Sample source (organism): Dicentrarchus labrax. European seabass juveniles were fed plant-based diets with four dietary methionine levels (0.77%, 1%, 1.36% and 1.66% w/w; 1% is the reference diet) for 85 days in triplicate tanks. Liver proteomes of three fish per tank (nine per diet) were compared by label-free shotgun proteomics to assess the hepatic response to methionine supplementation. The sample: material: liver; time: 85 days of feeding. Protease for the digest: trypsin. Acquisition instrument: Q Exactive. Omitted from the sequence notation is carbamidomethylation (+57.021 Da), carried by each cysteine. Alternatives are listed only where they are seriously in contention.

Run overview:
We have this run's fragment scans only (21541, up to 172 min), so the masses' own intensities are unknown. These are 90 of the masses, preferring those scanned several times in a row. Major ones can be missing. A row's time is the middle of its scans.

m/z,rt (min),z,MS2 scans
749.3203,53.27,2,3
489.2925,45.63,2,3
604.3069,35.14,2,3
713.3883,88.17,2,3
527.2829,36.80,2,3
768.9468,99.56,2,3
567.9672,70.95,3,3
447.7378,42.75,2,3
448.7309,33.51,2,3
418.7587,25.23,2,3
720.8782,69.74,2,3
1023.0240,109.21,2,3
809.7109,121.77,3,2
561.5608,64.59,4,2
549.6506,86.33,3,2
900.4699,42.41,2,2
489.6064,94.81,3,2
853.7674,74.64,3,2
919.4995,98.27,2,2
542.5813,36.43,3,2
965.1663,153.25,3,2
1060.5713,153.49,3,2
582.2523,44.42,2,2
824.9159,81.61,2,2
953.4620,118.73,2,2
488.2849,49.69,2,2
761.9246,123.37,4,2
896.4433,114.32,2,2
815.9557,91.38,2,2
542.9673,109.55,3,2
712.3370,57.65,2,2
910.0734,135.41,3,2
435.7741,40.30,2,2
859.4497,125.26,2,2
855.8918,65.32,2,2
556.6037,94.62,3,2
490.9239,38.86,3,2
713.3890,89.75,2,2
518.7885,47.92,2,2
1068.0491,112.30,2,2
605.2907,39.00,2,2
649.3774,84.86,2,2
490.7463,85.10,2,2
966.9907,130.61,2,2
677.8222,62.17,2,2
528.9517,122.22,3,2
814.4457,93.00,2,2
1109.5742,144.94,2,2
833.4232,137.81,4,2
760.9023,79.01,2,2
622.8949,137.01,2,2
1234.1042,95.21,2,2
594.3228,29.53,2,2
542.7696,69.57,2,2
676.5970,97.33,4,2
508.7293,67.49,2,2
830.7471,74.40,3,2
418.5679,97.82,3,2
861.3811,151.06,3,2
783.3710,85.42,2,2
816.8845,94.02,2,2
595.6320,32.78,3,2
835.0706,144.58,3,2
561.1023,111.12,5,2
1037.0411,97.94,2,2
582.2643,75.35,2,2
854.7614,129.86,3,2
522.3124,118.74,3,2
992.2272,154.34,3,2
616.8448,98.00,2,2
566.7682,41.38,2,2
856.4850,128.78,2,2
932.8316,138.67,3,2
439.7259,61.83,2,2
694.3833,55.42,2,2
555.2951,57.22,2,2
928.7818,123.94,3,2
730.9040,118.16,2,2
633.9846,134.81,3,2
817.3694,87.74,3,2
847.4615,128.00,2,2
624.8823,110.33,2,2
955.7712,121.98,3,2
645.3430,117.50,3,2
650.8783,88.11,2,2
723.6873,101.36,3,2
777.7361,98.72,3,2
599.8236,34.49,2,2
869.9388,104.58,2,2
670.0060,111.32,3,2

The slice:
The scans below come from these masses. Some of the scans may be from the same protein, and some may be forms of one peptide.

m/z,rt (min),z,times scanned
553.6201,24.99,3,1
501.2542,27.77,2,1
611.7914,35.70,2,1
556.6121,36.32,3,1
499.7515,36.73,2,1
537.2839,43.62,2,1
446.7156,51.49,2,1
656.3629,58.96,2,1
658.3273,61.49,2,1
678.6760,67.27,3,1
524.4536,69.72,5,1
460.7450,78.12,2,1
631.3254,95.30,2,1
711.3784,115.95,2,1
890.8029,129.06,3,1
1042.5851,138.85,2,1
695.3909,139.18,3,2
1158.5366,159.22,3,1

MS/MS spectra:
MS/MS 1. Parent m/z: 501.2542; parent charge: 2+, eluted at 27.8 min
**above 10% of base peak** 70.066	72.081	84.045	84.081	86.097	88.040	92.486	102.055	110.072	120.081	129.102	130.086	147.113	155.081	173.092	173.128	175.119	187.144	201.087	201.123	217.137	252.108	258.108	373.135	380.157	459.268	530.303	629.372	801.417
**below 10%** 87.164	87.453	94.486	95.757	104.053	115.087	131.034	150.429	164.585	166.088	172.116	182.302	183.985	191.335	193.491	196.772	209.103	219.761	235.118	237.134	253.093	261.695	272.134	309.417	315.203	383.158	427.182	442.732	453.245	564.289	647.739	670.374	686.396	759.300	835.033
Matched peaks: {"175.119": "y1", "459.268": "y4", "530.303": "y5", "629.372": "y6", "801.417": "y8", "201.087": "b2", "258.108": "b3", "373.135": "b4", "272.134": "y2-NH3", "173.092": "a2", "72.081": "imm(V)", "84.045": "imm(E-H2O)", "86.097": "imm(L/I)", "88.040": "imm(D)", "102.055": "imm(E)"}
Potential peptides:
* AEGDVAGLNR - 0.99
Source protein: Tropomyosin 4 (tpm4a, A0A8C4DGR8)

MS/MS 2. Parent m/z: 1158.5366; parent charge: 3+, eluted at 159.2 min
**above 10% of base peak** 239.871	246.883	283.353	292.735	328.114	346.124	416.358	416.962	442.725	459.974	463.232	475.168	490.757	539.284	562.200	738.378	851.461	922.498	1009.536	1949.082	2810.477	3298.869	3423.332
Matched peaks: {"539.284": "y5", "738.378": "y8", "851.461": "y9", "922.498": "y10", "1009.536": "y11", "346.124": "b3", "475.168": "b4", "562.200": "b5", "328.114": "b3-H2O", "463.232": "int. PFFA"}
Potential peptides:
* (+42.01)-SSEESPEYSPFFAVMGASAAMVFSALGAAYGTAK - 0.60
Source protein: V-type proton ATPase proteolipid subunit (atp6v0ca, A0A8C4IPM3), if the peptide is right

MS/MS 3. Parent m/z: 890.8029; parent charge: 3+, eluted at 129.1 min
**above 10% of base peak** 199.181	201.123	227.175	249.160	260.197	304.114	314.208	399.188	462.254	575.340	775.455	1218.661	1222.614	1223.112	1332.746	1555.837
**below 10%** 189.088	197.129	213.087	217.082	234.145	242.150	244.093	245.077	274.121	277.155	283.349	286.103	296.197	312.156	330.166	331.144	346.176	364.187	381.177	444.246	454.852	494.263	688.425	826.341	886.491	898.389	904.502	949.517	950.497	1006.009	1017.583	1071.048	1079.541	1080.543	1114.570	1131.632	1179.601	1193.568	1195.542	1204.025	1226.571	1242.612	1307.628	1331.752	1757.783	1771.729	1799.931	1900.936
Matched peaks: {"260.197": "y2", "462.254": "y4", "575.340": "y5", "688.425": "y6", "775.455": "y7", "904.502": "y8", "1017.583": "y9", "1131.632": "y10", "1218.661": "y11", "1331.752": "y12", "1555.837": "y14", "950.497": "y17++", "1071.048": "y19++", "1114.570": "y20++", "1222.614": "y22++", "227.175": "b2", "314.208": "b3", "444.246": "y4-H2O", "886.491": "y8-H2O", "1006.009": "y18-NH3++", "296.197": "b3-H2O", "199.181": "a2", "189.088": "int. SE-CO", "201.123": "int. IS", "217.082": "int. SE", "242.150": "int. IQ", "244.093": "int. NE", "286.103": "int. SES-H2O", "304.114": "int. SES", "312.156": "int. ISE-H2O", "330.166": "int. ISE", "1223.112": "y22++ iso1", "1332.746": "y12 iso1"}
Potential peptides:
* IISESIQTNESHISNLESIISDLK - 0.99
Source protein: Golgin A4 (golga4, A0A8C4GN50)

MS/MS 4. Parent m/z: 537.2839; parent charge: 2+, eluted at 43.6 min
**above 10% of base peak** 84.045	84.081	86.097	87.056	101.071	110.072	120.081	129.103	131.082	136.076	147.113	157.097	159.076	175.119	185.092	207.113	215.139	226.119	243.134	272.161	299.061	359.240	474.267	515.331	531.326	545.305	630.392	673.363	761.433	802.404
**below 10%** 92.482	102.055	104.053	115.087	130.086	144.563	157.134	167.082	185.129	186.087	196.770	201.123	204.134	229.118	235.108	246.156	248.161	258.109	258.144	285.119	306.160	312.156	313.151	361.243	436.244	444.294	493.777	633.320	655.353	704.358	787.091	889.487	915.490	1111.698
Matched peaks: {"175.119": "y1", "359.240": "y3", "474.267": "y4", "545.305": "y5", "673.363": "y6", "802.404": "y7", "915.490": "y8", "159.076": "b2", "272.161": "b3", "655.353": "y6-H2O", "131.082": "a2", "258.109": "int. ADA", "84.045": "imm(E-H2O)", "86.097": "imm(L/I)", "101.071": "imm(Q)", "102.055": "imm(E)"}
Potential peptides:
* SALEQADALR - 0.99
Source protein: Golgin A4 (golga4, A0A8C4GN50)

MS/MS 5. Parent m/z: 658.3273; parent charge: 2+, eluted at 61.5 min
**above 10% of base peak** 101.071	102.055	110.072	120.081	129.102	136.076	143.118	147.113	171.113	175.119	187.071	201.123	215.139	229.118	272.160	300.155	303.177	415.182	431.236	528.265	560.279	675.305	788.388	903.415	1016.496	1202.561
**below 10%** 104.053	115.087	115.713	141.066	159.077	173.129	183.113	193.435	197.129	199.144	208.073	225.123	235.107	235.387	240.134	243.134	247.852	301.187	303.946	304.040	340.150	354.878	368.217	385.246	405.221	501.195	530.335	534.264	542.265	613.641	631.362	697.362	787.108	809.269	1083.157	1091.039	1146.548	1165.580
Matched peaks: {"175.119": "y1", "303.177": "y2", "431.236": "y3", "560.279": "y4", "675.305": "y5", "788.388": "y6", "903.415": "y7", "1016.496": "y8", "1202.561": "y10", "171.113": "b2", "300.155": "b3", "528.265": "b5", "542.265": "y4-H2O", "143.118": "a2", "272.160": "a3", "159.077": "int. GE-CO", "187.071": "int. GE", "201.123": "int. LD-CO", "215.139": "int. EL-CO", "225.123": "int. EL-H2O", "229.118": "int. LD", "243.134": "int. EL", "415.182": "int. GELD", "501.195": "int. DEQQ", "101.071": "imm(Q)", "102.055": "imm(E)"}
Potential peptides:
* LGELDLDEQQR - 0.99
Source protein: Dual specificity mitogen-activated protein kinase kinase 2 (A0A8C4E8N9)

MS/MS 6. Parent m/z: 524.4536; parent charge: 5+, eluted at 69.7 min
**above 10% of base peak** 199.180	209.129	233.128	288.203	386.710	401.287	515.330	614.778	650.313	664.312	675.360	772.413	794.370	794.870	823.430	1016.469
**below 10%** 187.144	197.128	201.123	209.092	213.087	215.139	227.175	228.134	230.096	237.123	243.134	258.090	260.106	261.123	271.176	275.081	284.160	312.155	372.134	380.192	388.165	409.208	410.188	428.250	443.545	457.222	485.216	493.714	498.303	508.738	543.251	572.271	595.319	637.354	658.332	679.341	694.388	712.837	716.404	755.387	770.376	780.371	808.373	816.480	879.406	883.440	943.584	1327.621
Matched peaks: {"288.203": "y2", "401.287": "y3", "515.330": "y4", "675.360": "y5", "772.413": "y6", "386.710": "y6++", "243.134": "b2", "380.192": "b3", "543.251": "b4", "808.373": "b6", "879.406": "b7", "1016.469": "b8", "508.738": "b8++", "614.778": "b10++", "410.188": "b10+++", "1327.621": "b11", "664.312": "b11++", "712.837": "b12++", "794.370": "b13++", "271.176": "y2-NH3", "498.303": "y4-NH3", "658.332": "y5-NH3", "755.387": "y6-NH3", "883.440": "y7-NH3", "215.139": "a2", "197.128": "int. VP", "199.180": "int. LL-CO", "213.087": "int. PD", "227.175": "int. LL", "228.134": "int. NL", "230.096": "int. PC-CO", "233.128": "int. PY-CO", "258.090": "int. PC", "260.106": "int. MQ", "261.123": "int. PY", "275.081": "int. CN", "312.155": "int. PDV", "372.134": "int. PCN", "388.165": "int. CNL", "409.208": "int. PDVP", "485.216": "int. PCNL", "572.271": "int. PDVPY", "794.870": "b13++ iso1"}
Potential peptides:
* LEHYHQAHPDVPYMQPCNLLR - 0.99
Source protein: Peroxisomal bifunctional enzyme (ehhadh, A0A8C4NT06)

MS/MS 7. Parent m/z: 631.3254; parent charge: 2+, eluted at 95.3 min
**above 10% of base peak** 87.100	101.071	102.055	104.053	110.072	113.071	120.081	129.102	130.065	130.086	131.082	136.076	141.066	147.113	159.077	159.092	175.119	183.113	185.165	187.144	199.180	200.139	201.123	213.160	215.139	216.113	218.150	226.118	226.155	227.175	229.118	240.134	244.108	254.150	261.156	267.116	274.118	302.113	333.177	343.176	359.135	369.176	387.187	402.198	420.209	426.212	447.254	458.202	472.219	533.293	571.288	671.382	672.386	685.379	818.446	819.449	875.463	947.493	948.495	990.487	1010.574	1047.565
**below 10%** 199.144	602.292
Matched peaks: {"147.113": "y1", "218.150": "y2", "333.177": "y3", "420.209": "y4", "533.293": "y5", "818.446": "y7", "875.463": "y8", "990.487": "y9", "159.077": "b2", "387.187": "b4", "129.102": "y1-H2O", "130.086": "y1-NH3", "200.139": "y2-H2O", "201.123": "y2-NH3", "402.198": "y4-H2O", "141.066": "b2-H2O", "254.150": "b3-H2O", "369.176": "b4-H2O", "131.082": "a2", "185.165": "int. VI-CO", "187.144": "int. TL-CO", "213.160": "int. VI", "215.139": "int. TL", "216.113": "int. GW-CO", "229.118": "int. LD", "244.108": "int. GW", "343.176": "int. GWV", "359.135": "int. DGW", "458.202": "int. DGWV", "472.219": "int. LDGW", "159.092": "imm(W)"}
Potential peptides:
* GTLDGWVISN(+0.98)AK - 0.99
Source protein: Calnexin (canx, A0A8C4NQV1)

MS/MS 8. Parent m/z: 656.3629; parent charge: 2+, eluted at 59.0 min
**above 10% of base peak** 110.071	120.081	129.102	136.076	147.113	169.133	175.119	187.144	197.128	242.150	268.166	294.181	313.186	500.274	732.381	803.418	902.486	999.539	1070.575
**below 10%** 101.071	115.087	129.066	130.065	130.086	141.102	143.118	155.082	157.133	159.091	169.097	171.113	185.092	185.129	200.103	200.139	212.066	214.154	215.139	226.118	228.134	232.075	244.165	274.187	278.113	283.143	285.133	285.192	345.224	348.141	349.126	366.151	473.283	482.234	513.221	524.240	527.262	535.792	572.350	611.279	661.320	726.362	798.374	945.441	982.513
Matched peaks: {"175.119": "y1", "274.187": "y2", "345.224": "y3", "473.283": "y4", "572.350": "y5", "732.381": "y6", "803.418": "y7", "902.486": "y8", "999.539": "y9", "500.274": "y9++", "1070.575": "y10", "535.792": "y10++", "129.066": "b2", "242.150": "b3", "313.186": "b4", "982.513": "y9-NH3", "101.071": "a2", "214.154": "a3", "285.192": "a4", "141.102": "int. AP-CO", "143.118": "int. VA-CO", "157.133": "int. AI-CO", "169.097": "int. AP", "169.133": "int. PV-CO", "171.113": "int. VA", "185.129": "int. AI", "197.128": "int. PV", "200.103": "int. QA", "200.139": "int. VQ-CO", "228.134": "int. VQ", "232.075": "int. AC", "268.166": "int. APV", "527.262": "int. PVACV"}
Potential peptides:
* GAIAPVACVQAVR - 0.99
Source protein: Peroxisomal bifunctional enzyme (ehhadh, A0A8C4NT06)

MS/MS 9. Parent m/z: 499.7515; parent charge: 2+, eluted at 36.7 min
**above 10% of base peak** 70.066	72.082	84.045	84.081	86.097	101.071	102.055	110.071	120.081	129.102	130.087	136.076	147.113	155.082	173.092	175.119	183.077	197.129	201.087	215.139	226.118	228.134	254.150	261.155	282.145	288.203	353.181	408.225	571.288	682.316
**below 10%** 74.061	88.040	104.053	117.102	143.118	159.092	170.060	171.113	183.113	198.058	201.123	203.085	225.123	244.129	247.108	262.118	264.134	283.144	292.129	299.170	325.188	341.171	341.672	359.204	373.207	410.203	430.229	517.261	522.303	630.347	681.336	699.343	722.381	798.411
Matched peaks: {"147.113": "y1", "261.155": "y2", "408.225": "y3", "571.288": "y4", "699.343": "y5", "798.411": "y6", "201.087": "b2", "129.102": "y1-H2O", "130.087": "y1-NH3", "244.129": "y2-NH3", "682.316": "y5-NH3", "183.077": "b2-H2O", "282.145": "b3-H2O", "410.203": "b4-H2O", "102.055": "a1", "173.092": "a2", "143.118": "int. AV-CO", "171.113": "int. AV", "228.134": "int. VQ", "262.118": "int. FN", "264.134": "int. QY-CO", "292.129": "int. QY", "299.170": "int. AVQ", "72.082": "imm(V)", "84.045": "imm(E-H2O)", "84.081": "imm(K-NH3)", "101.071": "imm(Q)", "120.081": "imm(F)", "136.076": "imm(Y)"}
Potential peptides:
* EAVQYFNK - 0.99
Source protein: Stress-induced-phosphoprotein 1 (stip1, A0A8C4I188)

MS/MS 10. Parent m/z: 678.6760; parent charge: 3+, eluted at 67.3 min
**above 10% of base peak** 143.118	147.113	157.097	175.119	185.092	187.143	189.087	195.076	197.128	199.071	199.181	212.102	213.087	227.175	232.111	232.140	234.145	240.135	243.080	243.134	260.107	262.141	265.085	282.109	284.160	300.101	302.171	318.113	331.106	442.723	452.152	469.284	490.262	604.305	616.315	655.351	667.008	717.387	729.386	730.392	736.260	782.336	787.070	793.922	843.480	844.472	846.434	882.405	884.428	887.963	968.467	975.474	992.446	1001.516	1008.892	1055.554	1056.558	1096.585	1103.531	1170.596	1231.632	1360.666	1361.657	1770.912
Matched peaks: {"175.119": "y1", "490.262": "y4", "604.305": "y5", "717.387": "y6", "846.434": "y7", "975.474": "y8", "1103.531": "y9", "1231.632": "y10", "616.315": "y10++", "1360.666": "y11", "793.922": "y13++", "887.963": "y15++", "260.107": "b2", "232.111": "a2", "284.160": "int. STL-H2O", "302.171": "int. STL"}
Potential peptides:
* VCSTLLEKQEELNSLDR - 0.99
Source protein: Triokinase/FMN cyclase (tkfc, A0A8P4K830)

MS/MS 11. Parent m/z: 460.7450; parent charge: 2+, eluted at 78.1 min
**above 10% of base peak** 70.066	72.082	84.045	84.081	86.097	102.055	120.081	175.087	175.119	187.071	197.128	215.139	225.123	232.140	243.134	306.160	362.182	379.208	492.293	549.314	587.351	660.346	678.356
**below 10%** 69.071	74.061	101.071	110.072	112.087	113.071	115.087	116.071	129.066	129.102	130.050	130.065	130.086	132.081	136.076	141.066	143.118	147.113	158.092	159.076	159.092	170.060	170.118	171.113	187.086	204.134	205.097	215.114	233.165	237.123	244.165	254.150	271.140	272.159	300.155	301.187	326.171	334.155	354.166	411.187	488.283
Matched peaks: {"175.119": "y1", "232.140": "y2", "379.208": "y3", "492.293": "y4", "549.314": "y5", "678.356": "y6", "243.134": "b2", "158.092": "y1-NH3", "215.114": "y2-NH3", "362.182": "y3-NH3", "660.346": "y6-H2O", "225.123": "b2-H2O", "354.166": "b3-H2O", "411.187": "b4-H2O", "102.055": "a1", "215.139": "a2", "143.118": "int. GI-CO", "159.076": "int. EG-CO", "171.113": "int. GI", "187.071": "int. EG", "205.097": "int. FG", "300.155": "int. LEG", "84.045": "imm(E-H2O)", "86.097": "imm(L/I)", "112.087": "imm(R-NH3)", "120.081": "imm(F)"}
Potential peptides:
* ELEGIFGR - 0.99
Source protein: Dual specificity mitogen-activated protein kinase kinase 2 (A0A8C4E8N9)

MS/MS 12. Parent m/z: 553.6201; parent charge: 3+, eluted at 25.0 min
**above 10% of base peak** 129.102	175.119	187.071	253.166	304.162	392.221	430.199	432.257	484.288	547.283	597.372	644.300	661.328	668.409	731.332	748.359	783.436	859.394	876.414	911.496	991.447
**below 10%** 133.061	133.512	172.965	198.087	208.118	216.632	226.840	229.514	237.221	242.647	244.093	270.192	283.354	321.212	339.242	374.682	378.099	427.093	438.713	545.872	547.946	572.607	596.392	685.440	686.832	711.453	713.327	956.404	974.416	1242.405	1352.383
Matched peaks: {"175.119": "y1", "304.162": "y2", "432.257": "y3", "216.632": "y3++", "547.283": "y4", "661.328": "y5", "748.359": "y6", "374.682": "y6++", "876.414": "y7", "438.713": "y7++", "991.447": "y8", "270.192": "b2", "484.288": "b4", "242.647": "b4++", "597.372": "b5", "668.409": "b6", "783.436": "b7", "392.221": "b7++", "911.496": "b8", "208.118": "y3-NH3++", "644.300": "y5-NH3", "731.332": "y6-NH3", "859.394": "y7-NH3", "430.199": "y7-NH3++", "974.416": "y8-NH3", "253.166": "b2-NH3", "547.946": "precursor-NH3+++", "187.071": "int. AD", "244.093": "int. DQ"}
Potential peptides:
* IRVDIADQSNDKER - 0.99
Source protein: Eukaryotic translation initiation factor 4B (EIF4BB, E6ZFG9)

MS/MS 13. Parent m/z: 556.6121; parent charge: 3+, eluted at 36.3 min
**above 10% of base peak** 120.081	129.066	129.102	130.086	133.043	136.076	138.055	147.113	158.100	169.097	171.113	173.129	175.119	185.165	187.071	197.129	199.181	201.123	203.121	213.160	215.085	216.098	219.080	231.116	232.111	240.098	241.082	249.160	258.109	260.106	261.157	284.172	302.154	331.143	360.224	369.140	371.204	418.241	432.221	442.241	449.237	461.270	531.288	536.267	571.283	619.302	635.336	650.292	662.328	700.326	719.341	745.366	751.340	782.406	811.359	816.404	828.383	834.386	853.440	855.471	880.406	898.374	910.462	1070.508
Matched peaks: {"147.113": "y1", "284.172": "y2", "371.204": "y3", "442.241": "y4", "571.283": "y5", "700.326": "y6", "828.383": "y7", "1070.508": "y9", "213.160": "b2", "129.102": "y1-H2O", "130.086": "y1-NH3", "811.359": "y7-NH3", "719.341": "y12-H2O++", "185.165": "a2"}
Potential peptides:
* VLQQELEQEEASHK - 0.99
Source protein: Rho-associated protein kinase (rock2a, A0A8C4I9M4)

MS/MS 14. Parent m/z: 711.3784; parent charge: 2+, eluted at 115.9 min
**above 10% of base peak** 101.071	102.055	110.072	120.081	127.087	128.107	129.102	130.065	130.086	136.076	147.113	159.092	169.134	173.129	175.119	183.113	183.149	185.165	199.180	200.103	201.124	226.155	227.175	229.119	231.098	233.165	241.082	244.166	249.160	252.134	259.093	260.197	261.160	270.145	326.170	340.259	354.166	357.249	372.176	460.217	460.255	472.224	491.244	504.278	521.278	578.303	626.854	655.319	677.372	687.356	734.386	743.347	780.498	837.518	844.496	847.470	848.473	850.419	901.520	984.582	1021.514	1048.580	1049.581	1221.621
Matched peaks: {"147.113": "y1", "244.166": "y2", "357.249": "y3", "1021.514": "y9", "201.124": "b2", "129.102": "y1-H2O", "130.086": "y1-NH3", "226.155": "y2-H2O", "183.113": "b2-H2O", "270.145": "b3-H2O", "173.129": "a2", "326.170": "int. DLP", "120.081": "imm(F)"}
Potential peptides:
* VTSLSDSLFDLPK - 0.90
Source protein: Acylamino-acid-releasing enzyme (A0A8C4IUP9)

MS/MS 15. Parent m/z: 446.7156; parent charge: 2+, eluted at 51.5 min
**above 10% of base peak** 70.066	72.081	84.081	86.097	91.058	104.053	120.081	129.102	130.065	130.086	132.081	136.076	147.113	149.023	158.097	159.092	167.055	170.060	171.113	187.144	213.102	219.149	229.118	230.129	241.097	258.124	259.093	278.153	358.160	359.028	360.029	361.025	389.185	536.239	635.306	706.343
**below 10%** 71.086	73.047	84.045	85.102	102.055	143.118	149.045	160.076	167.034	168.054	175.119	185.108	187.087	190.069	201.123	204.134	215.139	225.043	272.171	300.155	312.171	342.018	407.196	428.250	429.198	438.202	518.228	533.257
Matched peaks: {"147.113": "y1", "278.153": "y2", "407.196": "y3", "536.239": "y4", "635.306": "y5", "706.343": "y6", "258.124": "b2", "129.102": "y1-H2O", "130.086": "y1-NH3", "389.185": "y3-H2O", "518.228": "y4-H2O", "230.129": "a2", "438.202": "precursor-NH3++", "300.155": "int. AVE", "358.160": "int. VEE", "429.198": "int. AVEE", "72.081": "imm(V)", "84.045": "imm(E-H2O)", "84.081": "imm(K-NH3)", "102.055": "imm(E)", "104.053": "imm(M)", "159.092": "imm(W)"}
Potential peptides:
* WAVEEMK - 0.99
Source protein: Calnexin (canx, A0A8C4NQV1)

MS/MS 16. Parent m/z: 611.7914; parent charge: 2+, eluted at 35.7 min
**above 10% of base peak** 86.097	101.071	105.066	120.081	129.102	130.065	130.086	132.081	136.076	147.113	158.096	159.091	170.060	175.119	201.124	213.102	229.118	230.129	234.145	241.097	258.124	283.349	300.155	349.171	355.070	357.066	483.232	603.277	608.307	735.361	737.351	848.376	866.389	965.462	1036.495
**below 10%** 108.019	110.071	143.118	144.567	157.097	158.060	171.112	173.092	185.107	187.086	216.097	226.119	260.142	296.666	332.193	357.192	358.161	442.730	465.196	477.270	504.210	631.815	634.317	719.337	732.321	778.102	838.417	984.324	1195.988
Compared with scan 15, this peptide measures about 330.15 Da heavier. Shared peaks include scan 15's b2 and y1. Moved by the same mass: scan 15's y2 to 608.307 (y5 here), y3 to 737.351 (y6 here), y4 to 866.389 (y7 here), y5 to 965.462 (y8 here), y6 to 1036.495 (y9 here).
Matched peaks: {"147.113": "y1", "234.145": "y2", "349.171": "y3", "477.270": "y4", "608.307": "y5", "737.351": "y6", "866.389": "y7", "965.462": "y8", "483.232": "y8++", "1036.495": "y9", "258.124": "b2", "357.192": "b3", "129.102": "y1-H2O", "130.086": "y1-NH3", "719.337": "y6-H2O", "848.376": "y7-H2O", "230.129": "a2", "603.277": "precursor-NH3++", "143.118": "int. AV-CO", "171.112": "int. AV", "201.124": "int. VE-CO", "229.118": "int. VE", "260.142": "int. MK", "300.155": "int. AVE", "358.161": "int. VEE", "504.210": "int. EMKD", "159.091": "imm(W)"}
Potential peptides:
* WAVEEMKDSK - 0.99
Source protein: Calnexin (canx, A0A8C4NQV1)

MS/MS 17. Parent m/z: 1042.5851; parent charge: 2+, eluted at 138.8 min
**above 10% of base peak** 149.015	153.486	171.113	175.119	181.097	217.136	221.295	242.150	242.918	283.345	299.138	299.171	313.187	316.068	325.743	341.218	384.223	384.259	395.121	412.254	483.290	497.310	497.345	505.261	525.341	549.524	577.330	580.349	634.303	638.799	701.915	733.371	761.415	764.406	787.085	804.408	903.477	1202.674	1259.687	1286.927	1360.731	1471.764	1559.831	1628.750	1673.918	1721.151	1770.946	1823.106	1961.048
Matched peaks: {"505.261": "y4", "634.303": "y5", "733.371": "y6", "804.408": "y7", "903.477": "y8", "1259.687": "y12", "1360.731": "y13", "1559.831": "y15", "171.113": "b2", "242.150": "b3", "341.218": "b4", "412.254": "b5", "525.341": "b6", "1471.764": "y14-NH3", "384.259": "a5", "497.345": "a6", "313.187": "int. LAQ", "384.223": "int. ALAQ"}
Potential peptides:
* GIAVALAQTGLSVVAVETQEK - 0.99
Source protein: Peroxisomal bifunctional enzyme (ehhadh, A0A8C4NT06)

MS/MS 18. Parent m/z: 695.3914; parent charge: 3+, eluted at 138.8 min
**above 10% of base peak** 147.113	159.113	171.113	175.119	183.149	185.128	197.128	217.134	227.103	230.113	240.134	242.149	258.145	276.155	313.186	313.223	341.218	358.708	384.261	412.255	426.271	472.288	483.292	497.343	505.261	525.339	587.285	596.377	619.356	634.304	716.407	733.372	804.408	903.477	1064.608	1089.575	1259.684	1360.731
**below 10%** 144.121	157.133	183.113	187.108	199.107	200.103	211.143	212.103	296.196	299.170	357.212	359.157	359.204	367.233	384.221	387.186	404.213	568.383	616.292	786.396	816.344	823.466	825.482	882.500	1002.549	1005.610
Same neutral mass as scan 17, at another charge and at about the same time. Shared peaks include that scan's b6, y4, y5, y6, y7, y8, y12 and y13.
Matched peaks: {"147.113": "y1", "276.155": "y2", "404.213": "y3", "505.261": "y4", "634.304": "y5", "733.372": "y6", "804.408": "y7", "903.477": "y8", "1002.549": "y9", "1089.575": "y10", "1259.684": "y12", "1360.731": "y13", "171.113": "b2", "242.149": "b3", "341.218": "b4", "412.255": "b5", "525.339": "b6", "596.377": "b7", "825.482": "b9", "882.500": "b10", "258.145": "y2-H2O", "387.186": "y3-NH3", "616.292": "y5-H2O", "786.396": "y7-H2O", "1064.608": "b12-H2O", "313.223": "a4", "384.261": "a5", "497.343": "a6", "568.383": "a7", "157.133": "int. IA-CO", "159.113": "int. SV-CO", "185.128": "int. IA", "187.108": "int. SV", "200.103": "int. AQ", "212.103": "int. QT-H2O", "230.113": "int. QT", "313.186": "int. LAQ", "357.212": "int. GLSV", "359.157": "int. ETQ", "384.221": "int. ALAQ"}
Potential peptides:
* GIAVALAQTGLSVVAVETQEK - 0.99
Source protein: Peroxisomal bifunctional enzyme (ehhadh, A0A8C4NT06)

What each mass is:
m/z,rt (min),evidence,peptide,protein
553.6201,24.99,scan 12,IRVDIADQSNDKER,EIF4BB
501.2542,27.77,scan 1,AEGDVAGLNR,tpm4a
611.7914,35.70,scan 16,WAVEEMKDSK,canx
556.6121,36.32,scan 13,VLQQELEQEEASHK,rock2a
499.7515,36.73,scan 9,EAVQYFNK,stip1
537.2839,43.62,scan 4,SALEQADALR,golga4
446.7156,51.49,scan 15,WAVEEMK,canx
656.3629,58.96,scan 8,GAIAPVACVQAVR,ehhadh
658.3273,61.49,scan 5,LGELDLDEQQR,Dual specificity mitogen-activated protein kinase kinase 2 (A0A8C4E8N9)
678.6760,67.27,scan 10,VCSTLLEKQEELNSLDR,tkfc
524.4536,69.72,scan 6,LEHYHQAHPDVPYMQPCNLLR,ehhadh
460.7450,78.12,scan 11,ELEGIFGR,Dual specificity mitogen-activated protein kinase kinase 2 (A0A8C4E8N9)
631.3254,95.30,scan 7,GTLDGWVISN(+0.98)AK,canx
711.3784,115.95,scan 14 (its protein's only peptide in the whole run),VTSLSDSLFDLPK,Acylamino-acid-releasing enzyme (A0A8C4IUP9) (rests on one peptide)
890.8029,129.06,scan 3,IISESIQTNESHISNLESIISDLK,golga4
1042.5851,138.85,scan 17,GIAVALAQTGLSVVAVETQEK,ehhadh
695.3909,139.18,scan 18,GIAVALAQTGLSVVAVETQEK,ehhadh
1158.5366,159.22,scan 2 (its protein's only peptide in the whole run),(+42.01)-SSEESPEYSPFFAVMGASAAMVFSALGAAYGTAK (uncertain),"atp6v0ca, if the peptide is right (rests on one peptide)"

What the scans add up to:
- Scans 3 and 4: 2 peptides of Golgin A4 (golga4, A0A8C4GN50). These scans cover residues 1289-1312 and 1353-1362 of its 2046 residues.
- Scans 5 and 11: 2 peptides of Dual specificity mitogen-activated protein kinase kinase 2 (A0A8C4E8N9). These scans cover residues 23-33 and 256-263 of its 378 residues.
- Scans 6, 8, 17 and 18: 3 peptides of Peroxisomal bifunctional enzyme (ehhadh, A0A8C4NT06). These scans cover residues 225-237, 310-330 and 675-695 of its 719 residues.
- Scans 7, 15 and 16: 3 peptides of Calnexin (canx, A0A8C4NQV1). These scans cover residues 99-110 and 125-134 of its 662 residues.